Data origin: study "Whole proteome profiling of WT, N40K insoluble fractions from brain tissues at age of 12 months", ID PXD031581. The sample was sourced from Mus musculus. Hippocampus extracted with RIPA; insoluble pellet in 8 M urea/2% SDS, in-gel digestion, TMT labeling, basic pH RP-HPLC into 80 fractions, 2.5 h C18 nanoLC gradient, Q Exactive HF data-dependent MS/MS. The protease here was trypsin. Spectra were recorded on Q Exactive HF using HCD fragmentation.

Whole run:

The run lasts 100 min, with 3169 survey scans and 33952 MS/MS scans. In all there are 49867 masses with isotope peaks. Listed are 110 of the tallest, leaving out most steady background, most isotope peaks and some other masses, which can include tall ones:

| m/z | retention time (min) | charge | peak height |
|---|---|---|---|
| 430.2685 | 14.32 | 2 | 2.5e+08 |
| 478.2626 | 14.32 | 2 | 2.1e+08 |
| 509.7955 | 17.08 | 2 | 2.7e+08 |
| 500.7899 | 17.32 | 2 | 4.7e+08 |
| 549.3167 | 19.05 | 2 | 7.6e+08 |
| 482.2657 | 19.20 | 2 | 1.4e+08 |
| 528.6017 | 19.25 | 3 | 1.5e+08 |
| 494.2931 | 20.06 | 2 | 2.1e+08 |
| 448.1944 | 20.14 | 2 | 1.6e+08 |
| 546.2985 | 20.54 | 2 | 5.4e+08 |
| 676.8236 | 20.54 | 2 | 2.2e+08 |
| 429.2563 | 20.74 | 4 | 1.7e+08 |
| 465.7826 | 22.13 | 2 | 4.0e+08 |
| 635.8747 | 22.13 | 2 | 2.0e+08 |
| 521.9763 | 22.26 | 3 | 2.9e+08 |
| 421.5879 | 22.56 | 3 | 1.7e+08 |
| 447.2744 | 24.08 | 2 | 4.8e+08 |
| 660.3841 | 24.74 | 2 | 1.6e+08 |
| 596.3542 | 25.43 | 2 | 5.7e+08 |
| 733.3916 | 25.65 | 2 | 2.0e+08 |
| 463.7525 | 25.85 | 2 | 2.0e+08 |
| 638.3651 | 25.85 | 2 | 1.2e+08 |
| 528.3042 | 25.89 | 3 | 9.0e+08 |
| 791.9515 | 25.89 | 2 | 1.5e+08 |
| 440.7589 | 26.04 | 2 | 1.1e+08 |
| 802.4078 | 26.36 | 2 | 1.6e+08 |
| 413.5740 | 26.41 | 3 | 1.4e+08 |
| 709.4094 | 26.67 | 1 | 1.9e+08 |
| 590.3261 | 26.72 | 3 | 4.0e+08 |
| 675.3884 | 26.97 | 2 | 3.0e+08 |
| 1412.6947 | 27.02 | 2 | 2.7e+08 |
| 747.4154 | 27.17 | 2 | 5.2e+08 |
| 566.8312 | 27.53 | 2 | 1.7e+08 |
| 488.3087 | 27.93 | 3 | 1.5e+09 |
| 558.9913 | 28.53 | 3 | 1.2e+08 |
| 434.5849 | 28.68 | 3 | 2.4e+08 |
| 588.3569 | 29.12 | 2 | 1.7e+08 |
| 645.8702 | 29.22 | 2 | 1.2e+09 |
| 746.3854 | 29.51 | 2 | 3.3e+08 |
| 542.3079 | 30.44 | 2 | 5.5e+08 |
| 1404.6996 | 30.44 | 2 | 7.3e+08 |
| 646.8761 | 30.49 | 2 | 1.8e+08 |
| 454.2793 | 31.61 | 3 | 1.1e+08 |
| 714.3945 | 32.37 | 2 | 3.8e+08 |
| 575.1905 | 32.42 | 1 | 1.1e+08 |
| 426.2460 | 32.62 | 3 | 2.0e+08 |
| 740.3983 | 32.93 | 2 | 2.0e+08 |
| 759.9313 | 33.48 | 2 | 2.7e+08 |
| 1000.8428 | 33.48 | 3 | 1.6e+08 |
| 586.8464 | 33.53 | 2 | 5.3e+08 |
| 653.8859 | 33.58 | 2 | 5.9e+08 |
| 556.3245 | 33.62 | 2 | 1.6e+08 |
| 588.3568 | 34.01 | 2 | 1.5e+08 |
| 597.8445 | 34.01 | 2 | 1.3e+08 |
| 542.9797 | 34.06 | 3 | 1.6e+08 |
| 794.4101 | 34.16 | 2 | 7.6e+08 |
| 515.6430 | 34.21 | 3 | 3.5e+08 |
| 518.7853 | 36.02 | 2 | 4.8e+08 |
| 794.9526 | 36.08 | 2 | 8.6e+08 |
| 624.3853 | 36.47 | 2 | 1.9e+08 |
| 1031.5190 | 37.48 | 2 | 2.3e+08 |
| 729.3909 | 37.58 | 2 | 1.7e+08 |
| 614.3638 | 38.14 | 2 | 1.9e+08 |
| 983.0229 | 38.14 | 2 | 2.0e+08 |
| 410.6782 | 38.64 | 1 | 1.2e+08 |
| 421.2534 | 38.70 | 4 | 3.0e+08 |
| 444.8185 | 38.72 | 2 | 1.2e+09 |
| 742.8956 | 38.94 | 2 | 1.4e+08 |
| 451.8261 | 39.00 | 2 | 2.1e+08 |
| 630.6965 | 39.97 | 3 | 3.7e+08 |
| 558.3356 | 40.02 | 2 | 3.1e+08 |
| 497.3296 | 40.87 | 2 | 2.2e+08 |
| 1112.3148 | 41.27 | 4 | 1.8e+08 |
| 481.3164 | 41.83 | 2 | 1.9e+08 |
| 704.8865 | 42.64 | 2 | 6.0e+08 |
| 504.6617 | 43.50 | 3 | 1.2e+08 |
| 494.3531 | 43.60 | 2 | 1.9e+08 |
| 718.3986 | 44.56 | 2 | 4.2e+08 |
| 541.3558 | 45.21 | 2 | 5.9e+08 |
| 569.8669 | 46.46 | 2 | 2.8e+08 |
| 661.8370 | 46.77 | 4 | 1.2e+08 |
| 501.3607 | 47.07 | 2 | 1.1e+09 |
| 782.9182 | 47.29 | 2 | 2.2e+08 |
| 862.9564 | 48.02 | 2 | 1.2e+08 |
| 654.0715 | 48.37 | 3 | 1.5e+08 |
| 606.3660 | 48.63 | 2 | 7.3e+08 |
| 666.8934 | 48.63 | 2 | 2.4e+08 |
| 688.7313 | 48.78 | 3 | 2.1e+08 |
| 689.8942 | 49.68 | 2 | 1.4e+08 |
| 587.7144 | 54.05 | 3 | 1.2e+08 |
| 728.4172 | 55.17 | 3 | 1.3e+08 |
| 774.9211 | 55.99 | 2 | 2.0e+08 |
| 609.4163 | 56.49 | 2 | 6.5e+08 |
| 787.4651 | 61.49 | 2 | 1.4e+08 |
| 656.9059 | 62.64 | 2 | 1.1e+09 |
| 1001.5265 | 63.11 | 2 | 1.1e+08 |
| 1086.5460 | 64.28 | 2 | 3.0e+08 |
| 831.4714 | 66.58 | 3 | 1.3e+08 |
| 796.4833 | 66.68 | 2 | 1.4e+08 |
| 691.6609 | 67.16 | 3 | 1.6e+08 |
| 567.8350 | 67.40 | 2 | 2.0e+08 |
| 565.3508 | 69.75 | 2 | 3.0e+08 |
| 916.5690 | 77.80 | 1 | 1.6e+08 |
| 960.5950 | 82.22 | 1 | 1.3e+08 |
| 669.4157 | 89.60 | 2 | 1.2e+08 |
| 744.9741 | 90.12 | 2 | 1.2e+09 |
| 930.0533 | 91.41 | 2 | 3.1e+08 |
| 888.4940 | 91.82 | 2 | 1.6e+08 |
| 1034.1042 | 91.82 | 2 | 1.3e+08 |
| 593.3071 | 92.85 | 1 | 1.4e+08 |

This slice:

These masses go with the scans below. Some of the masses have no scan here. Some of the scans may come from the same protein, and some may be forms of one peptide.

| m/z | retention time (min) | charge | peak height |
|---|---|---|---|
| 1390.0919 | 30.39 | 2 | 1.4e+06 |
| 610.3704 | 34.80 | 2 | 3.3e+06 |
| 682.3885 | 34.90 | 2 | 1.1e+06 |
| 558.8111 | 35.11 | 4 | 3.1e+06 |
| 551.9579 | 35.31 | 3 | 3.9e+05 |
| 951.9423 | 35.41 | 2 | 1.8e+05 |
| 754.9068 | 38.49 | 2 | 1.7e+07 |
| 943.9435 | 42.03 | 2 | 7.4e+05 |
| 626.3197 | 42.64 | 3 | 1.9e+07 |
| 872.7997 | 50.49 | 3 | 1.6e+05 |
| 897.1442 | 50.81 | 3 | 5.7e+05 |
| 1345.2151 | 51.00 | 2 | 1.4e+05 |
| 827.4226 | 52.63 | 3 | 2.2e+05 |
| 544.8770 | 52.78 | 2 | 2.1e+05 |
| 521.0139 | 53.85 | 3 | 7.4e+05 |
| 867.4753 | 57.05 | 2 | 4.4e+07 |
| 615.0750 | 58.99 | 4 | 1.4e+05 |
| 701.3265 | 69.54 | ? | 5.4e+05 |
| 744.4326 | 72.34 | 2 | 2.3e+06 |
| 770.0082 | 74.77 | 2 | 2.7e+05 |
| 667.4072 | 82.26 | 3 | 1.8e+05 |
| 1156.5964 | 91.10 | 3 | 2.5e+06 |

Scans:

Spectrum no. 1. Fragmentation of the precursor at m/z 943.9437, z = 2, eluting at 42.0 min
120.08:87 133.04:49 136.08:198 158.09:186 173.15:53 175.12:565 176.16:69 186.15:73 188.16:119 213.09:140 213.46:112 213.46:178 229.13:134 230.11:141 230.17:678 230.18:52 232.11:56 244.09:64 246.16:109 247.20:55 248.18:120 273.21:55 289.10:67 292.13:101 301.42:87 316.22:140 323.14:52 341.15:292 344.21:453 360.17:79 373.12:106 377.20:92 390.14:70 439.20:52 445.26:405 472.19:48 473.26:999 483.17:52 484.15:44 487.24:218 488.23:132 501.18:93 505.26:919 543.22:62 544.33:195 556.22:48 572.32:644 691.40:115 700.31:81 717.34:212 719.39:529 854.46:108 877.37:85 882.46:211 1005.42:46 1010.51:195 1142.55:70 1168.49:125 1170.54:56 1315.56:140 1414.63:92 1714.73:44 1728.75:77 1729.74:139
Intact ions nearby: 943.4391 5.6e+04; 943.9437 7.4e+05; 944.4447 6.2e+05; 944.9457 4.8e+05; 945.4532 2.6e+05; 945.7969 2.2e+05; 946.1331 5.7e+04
Peak labels:
175.12: y1
246.16: y2
377.20: y3
505.26: y4
717.34: y6
877.37: y7
1005.42: y8
1168.49: y9
1315.56: y10
1414.63: y11
344.21: b1
473.26: b2
572.32: b3
719.39: b4
882.46: b5
1010.51: b6
1170.54: b7
158.09: y1-NH3
229.13: y2-NH3
360.17: y3-NH3
487.24: y4-H2O
488.23: y4-NH3
700.31: y6-NH3
316.22: a1
445.26: a2
544.33: a3
691.40: a4
854.46: a5
1142.55: a7
213.09: internal PD
244.09: internal DQ
289.10: internal QC(cam)
292.13: internal YQ
341.15: internal PDQ
373.12: internal C(cam)PD
439.20: internal FYQ
472.19: internal PDQM
501.18: internal QC(cam)PD
543.22: internal PDQMA
120.08: imm F
133.04: imm C(cam)
136.08: imm Y
230.17: cleaved tag
Best candidate: (tmt)-NEVFYQC(cam)PDQMAR [very strong]
Source protein: F-box only protein 3 (Fbxo3, Q9DC63)

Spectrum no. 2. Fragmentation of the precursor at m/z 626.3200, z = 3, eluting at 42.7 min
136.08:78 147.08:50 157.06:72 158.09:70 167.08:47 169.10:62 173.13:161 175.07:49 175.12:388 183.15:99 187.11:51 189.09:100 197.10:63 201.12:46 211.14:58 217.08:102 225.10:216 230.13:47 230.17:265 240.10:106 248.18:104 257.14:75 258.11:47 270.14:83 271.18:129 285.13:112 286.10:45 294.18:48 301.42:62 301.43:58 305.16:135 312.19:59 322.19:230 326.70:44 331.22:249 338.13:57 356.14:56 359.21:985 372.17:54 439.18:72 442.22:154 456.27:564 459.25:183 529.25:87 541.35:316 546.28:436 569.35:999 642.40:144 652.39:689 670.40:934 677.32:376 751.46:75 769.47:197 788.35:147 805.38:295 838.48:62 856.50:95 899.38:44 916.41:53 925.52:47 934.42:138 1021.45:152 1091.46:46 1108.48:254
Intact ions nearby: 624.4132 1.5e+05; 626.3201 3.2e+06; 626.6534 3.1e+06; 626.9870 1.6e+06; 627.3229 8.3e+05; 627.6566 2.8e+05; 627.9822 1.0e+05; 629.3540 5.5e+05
Peak labels:
175.12: y1
322.19: y2
459.25: y3
230.13: y3++
546.28: y4
677.32: y5
805.38: y6
934.42: y7
1021.45: y8
1108.48: y9
359.21: b1
456.27: b2
569.35: b3
670.40: b4
769.47: b5
856.50: b6
158.09: y1-NH3
305.16: y2-NH3
442.22: y3-NH3
529.25: y4-NH3
788.35: y6-NH3
916.41: y7-H2O
1091.46: y9-NH3
652.39: b4-H2O
751.46: b5-H2O
838.48: b6-H2O
925.52: b7-H2O
331.22: a1
541.35: a3
642.40: a4
147.08: internal SS-CO
157.06: internal SS-H2O
169.10: internal VS-H2O
173.13: internal TV-CO
175.07: internal SS
183.15: internal PI-CO
187.11: internal VS
189.09: internal SE-CO
197.10: internal SH-CO
201.12: internal TV
211.14: internal PI
217.08: internal SE
225.10: internal SH
240.10: internal EQ-H2O
257.14: internal HF-CO
258.11: internal EQ
285.13: internal HF
294.18: internal PIT-H2O
312.19: internal PIT
338.13: internal MSH-H2O
356.14: internal MSH
372.17: internal SHF
230.17: cleaved tag
Best candidate: (tmt)-EPITVSSEQMSHFR [very strong]
Source protein: Carbonic anhydrase 2 (Ca2, P00920)

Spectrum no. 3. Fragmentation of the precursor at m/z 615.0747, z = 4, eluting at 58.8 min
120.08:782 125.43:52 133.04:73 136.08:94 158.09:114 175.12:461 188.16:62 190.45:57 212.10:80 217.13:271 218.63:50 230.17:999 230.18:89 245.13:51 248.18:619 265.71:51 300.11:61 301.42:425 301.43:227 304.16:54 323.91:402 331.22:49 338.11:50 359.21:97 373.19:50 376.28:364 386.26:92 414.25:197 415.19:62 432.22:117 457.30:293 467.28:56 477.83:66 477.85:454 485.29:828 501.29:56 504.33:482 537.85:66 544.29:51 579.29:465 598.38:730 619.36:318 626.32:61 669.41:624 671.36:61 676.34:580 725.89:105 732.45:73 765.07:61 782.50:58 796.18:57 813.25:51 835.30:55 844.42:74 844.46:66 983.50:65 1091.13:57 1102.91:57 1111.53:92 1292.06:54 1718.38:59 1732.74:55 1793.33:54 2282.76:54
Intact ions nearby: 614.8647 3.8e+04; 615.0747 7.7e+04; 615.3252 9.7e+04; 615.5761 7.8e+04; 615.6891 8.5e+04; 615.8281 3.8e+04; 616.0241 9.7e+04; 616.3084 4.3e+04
Peak labels:
175.12: y1
304.16: y2
432.22: y3
579.29: y4
676.34: y5
1111.53: y9
414.25: b2
485.29: b3
598.38: b4
669.41: b5
782.50: b6
158.09: y1-NH3
415.19: y3-NH3
467.28: b3-H2O
386.26: a2
457.30: a3
212.10: internal PN
217.13: internal PF-CO
245.13: internal PF
373.19: internal PFQ
120.08: imm F
133.04: imm C(cam)
230.17: cleaved tag
Best candidate: (tmt)-PSALAIFTC(cam)RPNSHPFQER [very strong]
Source protein: Sarcolemmal membrane-associated protein (Slmap, Q3URD3)
Looks chimeric with: (tmt)-EAADLDRLIDQK(tmt), 3+, precursor 615.69. Ions: y1 376.28, b3 501.29, y2 504.33, y3 619.36, y4 732.45, b6 844.42

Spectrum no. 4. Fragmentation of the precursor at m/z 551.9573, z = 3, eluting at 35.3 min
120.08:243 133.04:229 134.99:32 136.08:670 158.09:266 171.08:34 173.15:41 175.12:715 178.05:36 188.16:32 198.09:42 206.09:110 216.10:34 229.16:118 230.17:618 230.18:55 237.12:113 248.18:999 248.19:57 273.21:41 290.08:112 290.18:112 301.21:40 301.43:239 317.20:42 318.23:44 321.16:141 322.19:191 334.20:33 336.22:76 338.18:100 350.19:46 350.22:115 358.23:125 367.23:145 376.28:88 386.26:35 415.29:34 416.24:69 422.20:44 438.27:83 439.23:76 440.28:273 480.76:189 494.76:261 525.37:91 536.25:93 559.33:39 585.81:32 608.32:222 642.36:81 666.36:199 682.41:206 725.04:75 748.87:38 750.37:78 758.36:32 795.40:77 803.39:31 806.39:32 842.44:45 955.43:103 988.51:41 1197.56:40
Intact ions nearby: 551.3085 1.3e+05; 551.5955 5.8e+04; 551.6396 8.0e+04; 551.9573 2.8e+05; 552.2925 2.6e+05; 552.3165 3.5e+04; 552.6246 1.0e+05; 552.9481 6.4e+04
Peak labels:
175.12: y1
338.18: y2
439.23: y3
666.36: y5
795.40: y6
955.43: y7
1197.56: y9
301.21: b1
229.16: b2++
350.22: b4++
988.51: b6
494.76: b6++
608.32: b8++
158.09: y1-NH3
321.16: y2-NH3
422.20: y3-NH3
536.25: y4-NH3
440.28: b2-NH3
682.41: b4-NH3
842.44: b5-NH3
273.21: a1
198.09: internal NT-H2O
216.10: internal NT
290.08: internal EC(cam)
133.04: imm C(cam)
136.08: imm Y
230.17: cleaved tag
Best candidate: (tmt)-ARLEC(cam)EINTYR [very strong]
Source protein: Keratin, type I cuticular Ha3-II (Krt33b, Q61897) (or a close relative), a common contaminant

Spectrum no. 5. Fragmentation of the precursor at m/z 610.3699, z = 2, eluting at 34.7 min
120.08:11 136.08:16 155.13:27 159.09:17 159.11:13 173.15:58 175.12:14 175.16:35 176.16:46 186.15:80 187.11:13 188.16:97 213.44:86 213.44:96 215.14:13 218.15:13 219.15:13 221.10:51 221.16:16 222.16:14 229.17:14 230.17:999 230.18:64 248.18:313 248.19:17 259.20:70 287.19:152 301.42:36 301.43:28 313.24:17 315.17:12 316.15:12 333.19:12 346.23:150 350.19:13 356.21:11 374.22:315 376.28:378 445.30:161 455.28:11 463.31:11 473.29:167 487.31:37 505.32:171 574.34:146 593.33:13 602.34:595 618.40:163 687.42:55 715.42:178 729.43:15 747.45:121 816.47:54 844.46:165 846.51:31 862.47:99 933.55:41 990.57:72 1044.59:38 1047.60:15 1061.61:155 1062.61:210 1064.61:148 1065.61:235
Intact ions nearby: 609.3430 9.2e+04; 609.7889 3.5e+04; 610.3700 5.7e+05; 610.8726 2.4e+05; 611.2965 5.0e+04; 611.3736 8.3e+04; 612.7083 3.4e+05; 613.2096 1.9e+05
Peak labels:
376.28: y1
505.32: y2
618.40: y3
747.45: y4
846.51: y5
933.55: y6
287.19: b1
374.22: b2
473.29: b3
602.34: b4
715.42: b5
844.46: b6
487.31: y2-H2O
729.43: y4-H2O
356.21: b2-H2O
455.28: b3-H2O
259.20: a1
346.23: a2
445.30: a3
574.34: a4
687.42: a5
816.47: a6
159.11: internal SV-CO
187.11: internal SV
316.15: internal SVE
230.17: cleaved tag
Best candidate: (tmt)-GSVELEK(tmt) [very strong]
Source protein: Intersectin-1 (Itsn1, Q9Z0R4)

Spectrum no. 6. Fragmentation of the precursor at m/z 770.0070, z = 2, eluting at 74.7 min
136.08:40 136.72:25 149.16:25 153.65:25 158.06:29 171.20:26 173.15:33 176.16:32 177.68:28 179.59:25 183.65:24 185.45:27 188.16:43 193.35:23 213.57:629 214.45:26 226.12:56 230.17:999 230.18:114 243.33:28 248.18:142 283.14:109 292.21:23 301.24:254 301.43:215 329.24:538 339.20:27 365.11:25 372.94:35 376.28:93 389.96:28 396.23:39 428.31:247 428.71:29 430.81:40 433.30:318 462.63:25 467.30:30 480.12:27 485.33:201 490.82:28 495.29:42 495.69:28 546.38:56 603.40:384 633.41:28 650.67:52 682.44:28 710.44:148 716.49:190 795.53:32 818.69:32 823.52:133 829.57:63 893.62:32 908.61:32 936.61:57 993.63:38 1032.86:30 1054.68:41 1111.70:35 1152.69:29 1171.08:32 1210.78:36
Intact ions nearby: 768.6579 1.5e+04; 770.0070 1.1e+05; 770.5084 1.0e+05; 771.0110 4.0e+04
Peak labels:
376.28: y1
433.30: y2
546.38: y3
603.40: y4
716.49: y5
829.57: y6
1054.68: y8
1111.70: y9
1210.78: y10
329.24: b1
428.31: b2
485.33: b3
710.44: b5
823.52: b6
936.61: b7
993.63: b8
301.24: a1
682.44: a5
795.53: a6
908.61: a7
226.12: internal PQ
283.14: internal GPQ
339.20: internal PQL
396.23: internal GPQL
230.17: cleaved tag
Best candidate: (tmt)-VVGPQLIGIGK(tmt) [very strong]
Source protein: Intraflagellar transport protein 172 homolog (Ift172, Q6VH22)

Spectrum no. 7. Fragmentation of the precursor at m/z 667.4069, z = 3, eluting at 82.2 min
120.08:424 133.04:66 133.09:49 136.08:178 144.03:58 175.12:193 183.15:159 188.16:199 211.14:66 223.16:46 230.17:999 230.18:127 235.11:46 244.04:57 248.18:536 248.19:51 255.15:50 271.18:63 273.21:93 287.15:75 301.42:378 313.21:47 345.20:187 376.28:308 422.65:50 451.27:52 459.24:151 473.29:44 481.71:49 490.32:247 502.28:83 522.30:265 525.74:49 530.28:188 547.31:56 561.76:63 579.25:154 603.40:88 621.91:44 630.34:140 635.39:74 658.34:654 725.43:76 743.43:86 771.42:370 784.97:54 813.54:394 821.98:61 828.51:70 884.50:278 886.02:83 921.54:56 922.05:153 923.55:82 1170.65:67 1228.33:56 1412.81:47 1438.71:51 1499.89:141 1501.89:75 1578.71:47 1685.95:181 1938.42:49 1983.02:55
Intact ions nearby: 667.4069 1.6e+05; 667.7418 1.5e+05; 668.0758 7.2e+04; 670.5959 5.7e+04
Peak labels:
376.28: y1
490.32: y2
603.40: y3
813.54: y5
828.51: y13++
345.20: b1
459.24: b3
530.28: b4
658.34: b5
771.42: b6
884.50: b7
473.29: y2-NH3
1170.65: b9-NH3
502.28: a4
630.34: a5
743.43: a6
120.08: imm F
230.17: cleaved tag
Best candidate: (tmt)-DGGAQLLFRPLLNK(tmt) [very strong]
Source protein: Anoctamin-10 (Ano10, Q8BH79)

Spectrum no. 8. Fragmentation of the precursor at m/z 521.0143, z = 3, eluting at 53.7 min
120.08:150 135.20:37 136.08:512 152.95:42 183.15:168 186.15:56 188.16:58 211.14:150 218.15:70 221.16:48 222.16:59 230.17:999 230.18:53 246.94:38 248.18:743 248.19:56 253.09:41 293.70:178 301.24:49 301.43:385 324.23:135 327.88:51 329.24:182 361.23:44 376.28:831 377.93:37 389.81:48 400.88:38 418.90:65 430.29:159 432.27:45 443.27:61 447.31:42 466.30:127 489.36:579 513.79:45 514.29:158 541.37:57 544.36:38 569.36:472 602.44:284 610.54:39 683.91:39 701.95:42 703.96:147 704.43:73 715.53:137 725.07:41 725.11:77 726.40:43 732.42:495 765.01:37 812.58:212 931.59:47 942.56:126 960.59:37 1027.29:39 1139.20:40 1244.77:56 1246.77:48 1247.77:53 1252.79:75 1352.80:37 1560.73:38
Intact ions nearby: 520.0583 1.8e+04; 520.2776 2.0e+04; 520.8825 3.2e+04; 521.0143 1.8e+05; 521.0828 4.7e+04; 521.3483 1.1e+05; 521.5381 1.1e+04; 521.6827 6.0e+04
Peak labels:
376.28: y1
489.36: y2
602.44: y3
715.53: y4
812.58: y5
329.24: b1
430.29: b2
293.70: b3++
569.36: b3-NH3
732.42: b4-NH3
942.56: b6-NH3
301.24: a1
183.15: internal PL-CO
211.14: internal PL
324.23: internal PLI
136.08: imm Y
230.17: cleaved tag
Best candidate: (tmt)-VTRYPLIIK(tmt) [very strong]
Source protein: Intersectin-1 (Itsn1, Q9Z0R4)

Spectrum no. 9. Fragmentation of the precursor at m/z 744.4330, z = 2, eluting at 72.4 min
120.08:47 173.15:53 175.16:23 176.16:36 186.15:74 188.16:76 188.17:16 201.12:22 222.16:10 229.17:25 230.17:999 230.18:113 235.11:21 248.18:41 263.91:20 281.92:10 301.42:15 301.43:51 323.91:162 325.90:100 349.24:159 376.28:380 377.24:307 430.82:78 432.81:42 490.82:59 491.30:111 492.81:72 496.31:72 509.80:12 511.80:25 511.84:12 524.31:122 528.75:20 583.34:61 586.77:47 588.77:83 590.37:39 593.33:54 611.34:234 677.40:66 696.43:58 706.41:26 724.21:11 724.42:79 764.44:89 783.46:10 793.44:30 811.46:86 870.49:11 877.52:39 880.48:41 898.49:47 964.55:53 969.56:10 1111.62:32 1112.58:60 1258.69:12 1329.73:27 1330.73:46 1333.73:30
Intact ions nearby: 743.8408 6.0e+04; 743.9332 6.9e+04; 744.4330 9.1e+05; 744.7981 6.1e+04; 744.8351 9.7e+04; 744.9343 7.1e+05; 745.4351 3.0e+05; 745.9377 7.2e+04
Peak labels:
376.28: y1
491.30: y2
590.37: y3
677.40: y4
764.44: y5
877.52: y6
964.55: y7
1111.62: y8
377.24: b1
524.31: b2
611.34: b3
724.42: b4
811.46: b5
898.49: b6
1112.58: b8
593.33: b3-H2O
706.41: b4-H2O
793.44: b5-H2O
880.48: b6-H2O
349.24: a1
496.31: a2
583.34: a3
696.43: a4
783.46: a5
870.49: a6
201.12: internal SL
235.11: internal FS
120.08: imm F
230.17: cleaved tag
Best candidate: (tmt)-FFSLSSVDK(tmt) [very strong]
Source protein: WD repeat domain phosphoinositide-interacting protein 2 (Wipi2, Q80W47)

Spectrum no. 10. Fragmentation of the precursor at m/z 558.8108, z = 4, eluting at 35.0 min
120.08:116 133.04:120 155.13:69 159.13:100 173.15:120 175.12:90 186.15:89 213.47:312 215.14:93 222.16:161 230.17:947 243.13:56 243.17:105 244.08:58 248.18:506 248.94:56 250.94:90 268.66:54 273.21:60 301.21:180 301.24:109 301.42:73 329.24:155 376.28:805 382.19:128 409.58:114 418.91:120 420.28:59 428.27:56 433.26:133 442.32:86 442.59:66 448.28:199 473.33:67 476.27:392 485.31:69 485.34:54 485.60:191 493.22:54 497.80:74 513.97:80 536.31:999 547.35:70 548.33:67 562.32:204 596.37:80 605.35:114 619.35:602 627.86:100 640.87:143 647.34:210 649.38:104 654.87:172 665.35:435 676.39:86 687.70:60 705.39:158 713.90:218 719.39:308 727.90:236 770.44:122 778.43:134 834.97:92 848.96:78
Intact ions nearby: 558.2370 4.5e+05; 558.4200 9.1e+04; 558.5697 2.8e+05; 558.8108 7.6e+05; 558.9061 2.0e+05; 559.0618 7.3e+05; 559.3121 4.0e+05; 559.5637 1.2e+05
Peak labels:
376.28: y1
536.31: y2
268.66: y2++
665.35: y3
778.43: y4
329.24: b1
485.34: b2
243.17: b2++
428.27: b5++
627.86: b8++
418.91: b8+++
442.59: b9+++
727.90: b10++
485.60: b10+++
848.96: b12++
647.34: y3-H2O
596.37: b3-NH3
497.80: b6-NH3++
562.32: b7-NH3++
619.35: b8-NH3++
654.87: b9-NH3++
719.39: b10-NH3++
301.24: a1
215.14: internal LE-CO
243.13: internal LE
133.04: imm C(cam)
230.17: cleaved tag
Best candidate: (tmt)-VRQLERENAELEC(cam)K(tmt) [very strong]
Source protein: Keratin, type I cuticular Ha3-II (Krt33b, Q61897) (or a close relative), a common contaminant

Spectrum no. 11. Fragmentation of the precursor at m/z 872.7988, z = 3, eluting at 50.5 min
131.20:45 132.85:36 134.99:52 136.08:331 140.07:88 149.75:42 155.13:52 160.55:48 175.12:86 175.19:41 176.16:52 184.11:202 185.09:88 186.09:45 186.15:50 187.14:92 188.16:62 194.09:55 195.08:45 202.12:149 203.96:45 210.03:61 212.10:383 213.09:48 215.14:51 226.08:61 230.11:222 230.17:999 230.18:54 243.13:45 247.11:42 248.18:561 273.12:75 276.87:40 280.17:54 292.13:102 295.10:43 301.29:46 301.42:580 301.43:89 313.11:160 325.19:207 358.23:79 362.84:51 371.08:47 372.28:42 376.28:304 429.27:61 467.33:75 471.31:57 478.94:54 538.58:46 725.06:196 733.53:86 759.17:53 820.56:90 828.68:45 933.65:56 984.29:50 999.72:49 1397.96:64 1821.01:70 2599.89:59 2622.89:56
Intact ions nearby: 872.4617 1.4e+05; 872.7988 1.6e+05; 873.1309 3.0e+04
Peak labels: nothing assigned
Best candidate: not identified

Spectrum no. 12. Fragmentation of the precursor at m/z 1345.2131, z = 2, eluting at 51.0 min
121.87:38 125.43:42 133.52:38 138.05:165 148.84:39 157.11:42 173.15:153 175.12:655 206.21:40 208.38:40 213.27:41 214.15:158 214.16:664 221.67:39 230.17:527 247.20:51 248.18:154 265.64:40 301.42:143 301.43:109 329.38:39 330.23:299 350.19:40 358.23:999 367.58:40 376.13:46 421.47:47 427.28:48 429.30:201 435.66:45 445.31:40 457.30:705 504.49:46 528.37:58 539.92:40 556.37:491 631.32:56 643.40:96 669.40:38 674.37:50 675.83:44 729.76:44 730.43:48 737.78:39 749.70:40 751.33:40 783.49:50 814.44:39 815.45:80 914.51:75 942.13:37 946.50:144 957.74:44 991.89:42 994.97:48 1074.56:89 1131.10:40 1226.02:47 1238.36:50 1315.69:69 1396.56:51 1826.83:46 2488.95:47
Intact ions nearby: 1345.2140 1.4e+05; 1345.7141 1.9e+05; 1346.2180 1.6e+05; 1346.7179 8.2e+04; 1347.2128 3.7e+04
Peak labels:
175.12: y1
358.23: b1
457.30: b2
556.37: b3
643.40: b4
730.43: b5
946.50: b7
1074.56: b8
157.11: y1-H2O
427.28: y3-NH3
669.40: y5-NH3
330.23: a1
429.30: a2
528.37: a3
376.13: internal QSC(cam)
230.17: cleaved tag
Best candidate: (tmt)-QVVSSSEQLQSC(cam)QAEIIELRR [strong]
Source protein: Keratin, type I cuticular Ha3-II (Krt33b, Q61897) (or a close relative), a common contaminant

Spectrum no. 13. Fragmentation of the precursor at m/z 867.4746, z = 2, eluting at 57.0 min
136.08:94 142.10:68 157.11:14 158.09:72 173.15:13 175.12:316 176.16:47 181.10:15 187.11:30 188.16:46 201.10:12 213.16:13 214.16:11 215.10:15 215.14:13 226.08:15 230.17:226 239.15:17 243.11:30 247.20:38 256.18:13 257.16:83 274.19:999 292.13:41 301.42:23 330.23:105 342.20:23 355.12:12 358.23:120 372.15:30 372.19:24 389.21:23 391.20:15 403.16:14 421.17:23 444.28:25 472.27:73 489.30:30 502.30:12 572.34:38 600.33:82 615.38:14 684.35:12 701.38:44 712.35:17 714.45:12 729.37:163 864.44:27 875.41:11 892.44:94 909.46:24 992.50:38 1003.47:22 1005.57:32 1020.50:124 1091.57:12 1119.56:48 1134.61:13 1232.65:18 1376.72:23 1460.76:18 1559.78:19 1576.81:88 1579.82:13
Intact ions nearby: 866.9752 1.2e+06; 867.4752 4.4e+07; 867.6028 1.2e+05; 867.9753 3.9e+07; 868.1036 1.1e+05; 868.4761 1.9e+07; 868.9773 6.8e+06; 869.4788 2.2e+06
Peak labels:
175.12: y1
274.19: y2
389.21: y3
502.30: y4
615.38: y5
714.45: y6
1005.57: y8
1134.61: y9
1376.72: y11
358.23: b1
472.27: b2
600.33: b3
729.37: b4
892.44: b5
1020.50: b6
1119.56: b7
1232.65: b8
1460.76: b10
157.11: y1-H2O
158.09: y1-NH3
256.18: y2-H2O
257.16: y2-NH3
372.19: y3-NH3
712.35: b4-NH3
875.41: b5-NH3
1003.47: b6-NH3
330.23: a1
444.28: a2
572.34: a3
701.38: a4
864.44: a5
992.50: a6
1091.57: a7
187.11: internal DV-CO
213.16: internal VL
215.10: internal DV
243.11: internal NQ
292.13: internal YQ
342.20: internal LLD
372.15: internal NQE
391.20: internal YQV
403.16: internal QEY-H2O
421.17: internal QEY
136.08: imm Y
230.17: cleaved tag
Best candidate: (tmt)-QNQEYQVLLDVR [very strong]
Source protein: Keratin, type I cuticular Ha4 (Krt34, Q9D646) (or a close relative), a common contaminant

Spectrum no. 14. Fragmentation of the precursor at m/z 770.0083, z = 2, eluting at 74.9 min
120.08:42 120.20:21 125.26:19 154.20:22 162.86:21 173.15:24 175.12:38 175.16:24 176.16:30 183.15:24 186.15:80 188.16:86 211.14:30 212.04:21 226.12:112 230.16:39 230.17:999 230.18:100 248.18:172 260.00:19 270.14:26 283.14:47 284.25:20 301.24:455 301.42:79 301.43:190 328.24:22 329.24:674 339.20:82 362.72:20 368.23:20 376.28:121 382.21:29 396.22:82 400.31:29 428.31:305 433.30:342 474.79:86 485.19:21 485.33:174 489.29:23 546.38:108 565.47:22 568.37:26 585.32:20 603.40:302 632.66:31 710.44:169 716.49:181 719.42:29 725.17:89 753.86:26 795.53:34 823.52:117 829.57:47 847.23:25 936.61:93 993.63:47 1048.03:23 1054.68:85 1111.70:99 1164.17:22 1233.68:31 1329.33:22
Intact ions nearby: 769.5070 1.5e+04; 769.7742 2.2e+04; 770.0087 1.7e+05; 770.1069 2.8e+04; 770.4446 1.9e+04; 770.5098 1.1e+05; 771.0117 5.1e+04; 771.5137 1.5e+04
The same precursor as scan 6 and at about the same time. Recurring here: scan 6's y1, y2, y3, y4, y5, y6, y8 and y9.
Peak labels:
376.28: y1
433.30: y2
546.38: y3
603.40: y4
716.49: y5
829.57: y6
1054.68: y8
1111.70: y9
329.24: b1
428.31: b2
485.33: b3
710.44: b5
823.52: b6
936.61: b7
993.63: b8
301.24: a1
400.31: a2
795.53: a6
226.12: internal PQ
283.14: internal GPQ
339.20: internal PQL
382.21: internal VGPQ
396.22: internal GPQL
230.17: cleaved tag
Best candidate: (tmt)-VVGPQLIGIGK(tmt) [very strong]
Source protein: Intraflagellar transport protein 172 homolog (Ift172, Q6VH22)

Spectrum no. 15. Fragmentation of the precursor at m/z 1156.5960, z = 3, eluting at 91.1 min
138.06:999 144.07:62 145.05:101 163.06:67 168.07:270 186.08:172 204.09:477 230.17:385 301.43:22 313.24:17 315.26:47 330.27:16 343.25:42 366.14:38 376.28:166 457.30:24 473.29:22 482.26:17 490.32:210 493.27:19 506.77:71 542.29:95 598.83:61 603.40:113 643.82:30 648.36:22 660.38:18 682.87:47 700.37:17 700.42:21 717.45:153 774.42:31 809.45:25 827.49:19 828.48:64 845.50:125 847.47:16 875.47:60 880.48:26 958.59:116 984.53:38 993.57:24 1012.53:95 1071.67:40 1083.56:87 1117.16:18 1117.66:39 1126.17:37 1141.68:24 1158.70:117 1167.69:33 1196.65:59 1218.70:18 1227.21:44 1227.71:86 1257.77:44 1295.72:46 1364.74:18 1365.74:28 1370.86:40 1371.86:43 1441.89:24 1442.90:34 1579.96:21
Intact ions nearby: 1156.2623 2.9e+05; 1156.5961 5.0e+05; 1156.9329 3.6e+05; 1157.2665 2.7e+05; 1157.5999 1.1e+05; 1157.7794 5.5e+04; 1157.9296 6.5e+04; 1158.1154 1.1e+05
Peak labels: nothing assigned
Best candidate: no reliable match

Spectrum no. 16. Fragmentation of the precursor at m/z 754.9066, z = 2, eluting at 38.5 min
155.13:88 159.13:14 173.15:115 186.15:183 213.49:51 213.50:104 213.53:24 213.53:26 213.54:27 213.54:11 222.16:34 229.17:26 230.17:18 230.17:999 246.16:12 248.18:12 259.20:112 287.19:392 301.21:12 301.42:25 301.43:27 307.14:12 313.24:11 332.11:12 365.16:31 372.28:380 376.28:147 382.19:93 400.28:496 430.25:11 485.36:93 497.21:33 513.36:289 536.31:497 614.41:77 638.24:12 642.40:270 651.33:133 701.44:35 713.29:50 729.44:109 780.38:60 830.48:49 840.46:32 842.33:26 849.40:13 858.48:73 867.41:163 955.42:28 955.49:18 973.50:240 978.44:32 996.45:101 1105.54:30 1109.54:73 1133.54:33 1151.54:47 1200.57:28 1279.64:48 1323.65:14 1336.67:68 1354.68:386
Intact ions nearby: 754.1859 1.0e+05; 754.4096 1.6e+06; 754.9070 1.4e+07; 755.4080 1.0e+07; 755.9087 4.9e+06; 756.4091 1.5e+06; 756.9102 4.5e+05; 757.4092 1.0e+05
Peak labels:
376.28: y1
536.31: y2
651.33: y3
780.38: y4
867.41: y5
996.45: y6
1109.54: y7
287.19: b1
400.28: b2
513.36: b3
642.40: b4
729.44: b5
858.48: b6
973.50: b7
1133.54: b8
849.40: y5-H2O
978.44: y6-H2O
840.46: b6-H2O
955.49: b7-H2O
259.20: a1
372.28: a2
485.36: a3
614.41: a4
701.44: a5
830.48: a6
1105.54: a8
332.11: internal SED
230.17: cleaved tag
Best candidate: (tmt)-GLLESEDC(cam)K(tmt) [very strong]
Source protein: Keratin, type I cuticular Ha3-II (Krt33b, Q61897) (or a close relative), a common contaminant

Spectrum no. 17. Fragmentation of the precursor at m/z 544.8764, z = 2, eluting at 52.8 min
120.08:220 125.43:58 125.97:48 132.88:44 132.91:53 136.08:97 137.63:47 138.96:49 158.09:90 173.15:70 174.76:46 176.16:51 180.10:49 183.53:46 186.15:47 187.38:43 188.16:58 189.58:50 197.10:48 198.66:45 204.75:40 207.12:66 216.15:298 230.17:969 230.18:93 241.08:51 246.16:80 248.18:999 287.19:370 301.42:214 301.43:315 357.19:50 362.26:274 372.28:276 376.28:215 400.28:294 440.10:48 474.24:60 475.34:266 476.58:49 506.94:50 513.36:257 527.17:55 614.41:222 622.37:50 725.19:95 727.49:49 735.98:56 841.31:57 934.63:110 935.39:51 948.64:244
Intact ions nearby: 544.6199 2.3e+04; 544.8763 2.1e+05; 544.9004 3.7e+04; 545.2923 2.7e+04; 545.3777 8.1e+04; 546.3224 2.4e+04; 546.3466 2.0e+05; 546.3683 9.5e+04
Peak labels: nothing assigned
Best candidate: unknown

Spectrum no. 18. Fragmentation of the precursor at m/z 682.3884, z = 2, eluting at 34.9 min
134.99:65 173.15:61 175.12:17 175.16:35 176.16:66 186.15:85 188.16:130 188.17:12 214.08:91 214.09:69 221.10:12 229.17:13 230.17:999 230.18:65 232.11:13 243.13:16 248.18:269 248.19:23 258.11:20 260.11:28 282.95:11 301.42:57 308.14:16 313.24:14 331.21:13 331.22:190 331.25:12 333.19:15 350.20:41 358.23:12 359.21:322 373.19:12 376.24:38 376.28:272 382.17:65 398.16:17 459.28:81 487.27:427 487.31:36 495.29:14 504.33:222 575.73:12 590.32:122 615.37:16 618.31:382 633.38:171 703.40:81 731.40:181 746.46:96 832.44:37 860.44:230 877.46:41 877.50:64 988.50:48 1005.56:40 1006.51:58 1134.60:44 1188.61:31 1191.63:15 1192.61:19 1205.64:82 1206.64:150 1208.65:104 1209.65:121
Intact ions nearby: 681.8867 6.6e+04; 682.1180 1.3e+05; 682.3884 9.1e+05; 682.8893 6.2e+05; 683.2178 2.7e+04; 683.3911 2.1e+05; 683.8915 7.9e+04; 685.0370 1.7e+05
Peak labels:
376.28: y1
504.33: y2
633.38: y3
746.46: y4
877.50: y5
1005.56: y6
359.21: b1
487.27: b2
618.31: b3
731.40: b4
860.44: b5
988.50: b6
487.31: y2-NH3
615.37: y3-H2O
331.22: a1
459.28: a2
590.32: a3
703.40: a4
832.44: a5
232.11: internal QM-CO
243.13: internal LE
258.11: internal EQ
260.11: internal QM
373.19: internal QML
230.17: cleaved tag
Best candidate: (tmt)-EQMLEQK(tmt) [very strong]
Source protein: Sarcolemmal membrane-associated protein (Slmap, Q3URD3)

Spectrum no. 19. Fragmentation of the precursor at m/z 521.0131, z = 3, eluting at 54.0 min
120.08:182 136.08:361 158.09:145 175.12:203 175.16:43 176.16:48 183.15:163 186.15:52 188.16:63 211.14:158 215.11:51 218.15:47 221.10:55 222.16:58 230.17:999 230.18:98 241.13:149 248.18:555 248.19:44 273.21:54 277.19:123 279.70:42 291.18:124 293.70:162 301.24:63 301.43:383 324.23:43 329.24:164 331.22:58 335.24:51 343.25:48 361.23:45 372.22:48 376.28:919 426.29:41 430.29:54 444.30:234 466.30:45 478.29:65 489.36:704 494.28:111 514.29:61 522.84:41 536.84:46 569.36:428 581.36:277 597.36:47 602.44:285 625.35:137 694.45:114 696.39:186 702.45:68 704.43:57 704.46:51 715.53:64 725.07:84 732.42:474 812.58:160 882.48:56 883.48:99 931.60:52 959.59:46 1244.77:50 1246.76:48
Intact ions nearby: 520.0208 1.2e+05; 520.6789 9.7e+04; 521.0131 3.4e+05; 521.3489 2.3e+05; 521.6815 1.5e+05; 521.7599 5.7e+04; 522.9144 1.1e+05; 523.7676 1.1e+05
The same precursor as scan 8 and at about the same time. The peaks in common include scan 8's b1, b2, b3++, y1, y2, y3, y4 and y5.
Peak labels:
376.28: y1
489.36: y2
602.44: y3
715.53: y4
812.58: y5
329.24: b1
430.29: b2
293.70: b3++
959.59: b6
536.84: b7++
569.36: b3-NH3
732.42: b4-NH3
301.24: a1
931.60: a6
324.23: internal PLI
136.08: imm Y
230.17: cleaved tag
Best candidate: (tmt)-VTRYPLIIK(tmt) [very strong]
Source protein: Intersectin-1 (Itsn1, Q9Z0R4)

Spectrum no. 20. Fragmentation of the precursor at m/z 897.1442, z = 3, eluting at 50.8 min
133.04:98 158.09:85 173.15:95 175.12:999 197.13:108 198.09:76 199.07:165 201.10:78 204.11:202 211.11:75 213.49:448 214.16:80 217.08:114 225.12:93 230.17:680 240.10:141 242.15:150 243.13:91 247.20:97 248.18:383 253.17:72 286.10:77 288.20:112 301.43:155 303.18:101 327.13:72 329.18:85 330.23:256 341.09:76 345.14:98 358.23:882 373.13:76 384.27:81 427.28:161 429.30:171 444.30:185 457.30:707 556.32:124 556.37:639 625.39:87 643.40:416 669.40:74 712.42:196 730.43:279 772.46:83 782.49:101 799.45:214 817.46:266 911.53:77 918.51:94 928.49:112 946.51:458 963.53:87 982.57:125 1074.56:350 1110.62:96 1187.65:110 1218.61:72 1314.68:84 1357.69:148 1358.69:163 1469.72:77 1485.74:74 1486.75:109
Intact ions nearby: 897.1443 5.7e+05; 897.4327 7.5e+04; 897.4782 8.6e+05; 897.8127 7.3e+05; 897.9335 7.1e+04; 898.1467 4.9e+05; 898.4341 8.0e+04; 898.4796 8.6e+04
The same neutral mass as scan 12, at another charge and at about the same time. The peaks in common include scan 12's b1, b2, b3, b4, b5, b7, b8 and y1.
Peak labels:
175.12: y1
444.30: y3
358.23: b1
457.30: b2
556.37: b3
643.40: b4
730.43: b5
817.46: b6
946.51: b7
1074.56: b8
1187.65: b9
158.09: y1-NH3
427.28: y3-NH3
556.32: y4-NH3
669.40: y5-NH3
782.49: y6-NH3
911.53: y7-NH3
982.57: y8-NH3
1110.62: y9-NH3
1357.69: y11-NH3
1485.74: y12-NH3
625.39: b4-H2O
712.42: b5-H2O
799.45: b6-H2O
928.49: b7-H2O
330.23: a1
429.30: a2
918.51: a7
199.07: internal SE-H2O
214.16: internal QL-CO
217.08: internal SE
225.12: internal EI-H2O
242.15: internal QL
243.13: internal EI
327.13: internal SEQ-H2O
329.18: internal LQS
345.14: internal SEQ
133.04: imm C(cam)
230.17: cleaved tag
1358.69: y11-NH3 13C
1486.75: y12-NH3 13C
Best candidate: (tmt)-QVVSSSEQLQSC(cam)QAEIIELRR [very strong]
Source protein: Keratin, type I cuticular Ha3-II (Krt33b, Q61897) (or a close relative), a common contaminant

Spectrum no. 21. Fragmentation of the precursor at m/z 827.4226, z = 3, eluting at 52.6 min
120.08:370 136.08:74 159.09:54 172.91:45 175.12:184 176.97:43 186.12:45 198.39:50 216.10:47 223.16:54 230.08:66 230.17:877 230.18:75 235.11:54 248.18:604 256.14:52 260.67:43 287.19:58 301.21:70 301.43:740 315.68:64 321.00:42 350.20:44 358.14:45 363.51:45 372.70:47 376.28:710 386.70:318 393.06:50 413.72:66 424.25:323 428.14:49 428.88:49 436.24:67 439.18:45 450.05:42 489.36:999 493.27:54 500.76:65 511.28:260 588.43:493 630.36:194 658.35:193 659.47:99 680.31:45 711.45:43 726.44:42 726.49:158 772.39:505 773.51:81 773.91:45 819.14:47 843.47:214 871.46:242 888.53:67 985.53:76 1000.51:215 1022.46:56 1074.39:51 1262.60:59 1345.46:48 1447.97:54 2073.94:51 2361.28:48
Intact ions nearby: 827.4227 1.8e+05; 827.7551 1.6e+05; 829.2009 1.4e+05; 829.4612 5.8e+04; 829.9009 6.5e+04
Peak labels:
376.28: y1
489.36: y2
588.43: y3
659.47: y4
773.51: y5
888.53: y6
287.19: b1
424.25: b2
511.28: b3
256.14: b3++
658.35: b4
772.39: b5
386.70: b5++
871.46: b6
436.24: b6++
1000.51: b7
500.76: b7++
1262.60: b9
493.27: b3-H2O
680.31: b10-H2O++
630.36: a4
843.47: a6
216.10: internal SQ
230.08: internal DN
235.11: internal SF
358.14: internal QDN
120.08: imm F
230.17: cleaved tag
Best candidate: (tmt)-GHSFNVEFDDSQDNAVLK(tmt) [very strong]
Source protein: Carbonic anhydrase 2 (Ca2, P00920)

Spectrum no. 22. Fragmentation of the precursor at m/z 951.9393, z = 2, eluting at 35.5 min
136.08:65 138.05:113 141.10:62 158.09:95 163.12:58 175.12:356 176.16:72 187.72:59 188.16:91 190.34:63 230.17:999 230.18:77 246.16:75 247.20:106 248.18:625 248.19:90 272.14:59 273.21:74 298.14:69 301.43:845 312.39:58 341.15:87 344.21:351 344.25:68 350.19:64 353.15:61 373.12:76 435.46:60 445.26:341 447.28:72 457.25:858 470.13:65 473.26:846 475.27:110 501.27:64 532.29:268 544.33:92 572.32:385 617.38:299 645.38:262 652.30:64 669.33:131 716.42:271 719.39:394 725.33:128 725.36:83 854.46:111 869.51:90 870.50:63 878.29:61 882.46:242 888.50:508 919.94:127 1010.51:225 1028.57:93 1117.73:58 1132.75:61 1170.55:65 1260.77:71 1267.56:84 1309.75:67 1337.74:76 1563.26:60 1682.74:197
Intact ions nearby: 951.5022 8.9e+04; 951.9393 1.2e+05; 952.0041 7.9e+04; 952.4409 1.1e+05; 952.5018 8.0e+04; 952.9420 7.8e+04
Compared with scan 1, the neutral mass is about 15.99 Da heavier. Shared peaks include scan 1's b2, b3, b4, b5, b6, b7, y1 and y2.
Peak labels:
175.12: y1
246.16: y2
344.21: b1
473.26: b2
572.32: b3
719.39: b4
882.46: b5
1010.51: b6
1170.55: b7
158.09: y1-NH3
457.25: y4-CH4SO
669.33: y6-CH4SO
1267.56: y10-CH4SO
445.26: a2
544.33: a3
854.46: a5
919.94: precursor-CH4SO++
341.15: internal PDQ
373.12: internal C(cam)PD
136.08: imm Y
230.17: cleaved tag
Best candidate: (tmt)-NEVFYQC(cam)PDQM(ox)AR [very strong]
Source protein: F-box only protein 3 (Fbxo3, Q9DC63)

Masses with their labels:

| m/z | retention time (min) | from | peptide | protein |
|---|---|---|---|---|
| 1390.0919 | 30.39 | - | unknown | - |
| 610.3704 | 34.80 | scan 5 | (tmt)-GSVELEK(tmt) | Itsn1 |
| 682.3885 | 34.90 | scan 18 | (tmt)-EQMLEQK(tmt) | Slmap |
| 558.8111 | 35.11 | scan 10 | (tmt)-VRQLERENAELEC(cam)K(tmt) | Krt33b (or a close relative), a contaminant |
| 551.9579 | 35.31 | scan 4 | (tmt)-ARLEC(cam)EINTYR | Krt33b (or a close relative), a contaminant |
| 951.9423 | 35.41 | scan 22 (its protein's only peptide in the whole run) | (tmt)-NEVFYQC(cam)PDQM(ox)AR | Fbxo3 (rests on one peptide) |
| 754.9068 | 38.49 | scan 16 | (tmt)-GLLESEDC(cam)K(tmt) | Krt33b (or a close relative), a contaminant |
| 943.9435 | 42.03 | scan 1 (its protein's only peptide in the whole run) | (tmt)-NEVFYQC(cam)PDQMAR | Fbxo3 (rests on one peptide) |
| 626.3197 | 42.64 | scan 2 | (tmt)-EPITVSSEQMSHFR | Ca2 |
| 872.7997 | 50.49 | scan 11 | unknown | - |
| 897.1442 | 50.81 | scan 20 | (tmt)-QVVSSSEQLQSC(cam)QAEIIELRR | Krt33b (or a close relative), a contaminant |
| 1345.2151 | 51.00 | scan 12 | (tmt)-QVVSSSEQLQSC(cam)QAEIIELRR | Krt33b (or a close relative), a contaminant |
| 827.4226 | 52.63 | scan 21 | (tmt)-GHSFNVEFDDSQDNAVLK(tmt) | Ca2 |
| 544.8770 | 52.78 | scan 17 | unknown | - |
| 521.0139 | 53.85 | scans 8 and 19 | (tmt)-VTRYPLIIK(tmt) | Itsn1 |
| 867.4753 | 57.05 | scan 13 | (tmt)-QNQEYQVLLDVR | Krt34 (or a close relative), a contaminant |
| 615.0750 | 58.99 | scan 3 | (tmt)-PSALAIFTC(cam)RPNSHPFQER | Slmap |
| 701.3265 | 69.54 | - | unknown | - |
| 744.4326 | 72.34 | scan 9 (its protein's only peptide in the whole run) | (tmt)-FFSLSSVDK(tmt) | Wipi2 (rests on one peptide) |
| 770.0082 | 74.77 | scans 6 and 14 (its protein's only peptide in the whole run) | (tmt)-VVGPQLIGIGK(tmt) | Ift172 (rests on one peptide) |
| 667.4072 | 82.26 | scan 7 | (tmt)-DGGAQLLFRPLLNK(tmt) | Ano10 |
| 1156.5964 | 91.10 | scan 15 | unknown | - |

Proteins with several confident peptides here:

- Scans 2 and 21: 2 peptides of Carbonic anhydrase 2 (Ca2, P00920). These scans cover residues 63-80 and 213-226 of its 260 residues.
- Scans 3 and 18: 2 peptides of Sarcolemmal membrane-associated protein (Slmap, Q3URD3). These scans cover residues 2-20 and 179-185 of its 845 residues.
- Scans 4, 10, 12, 16 and 20: 4 peptides of Keratin, type I cuticular Ha3-II (Krt33b, Q61897), a common contaminant. These scans cover residues 74-87, 257-277 and 347-366 of its 404 residues. 3 of the peptides could also come from a close relative.
- Scans 5, 8 and 19: 2 peptides of Intersectin-1 (Itsn1, Q9Z0R4). These scans cover residues 360-366 and 1375-1383 of its 1714 residues.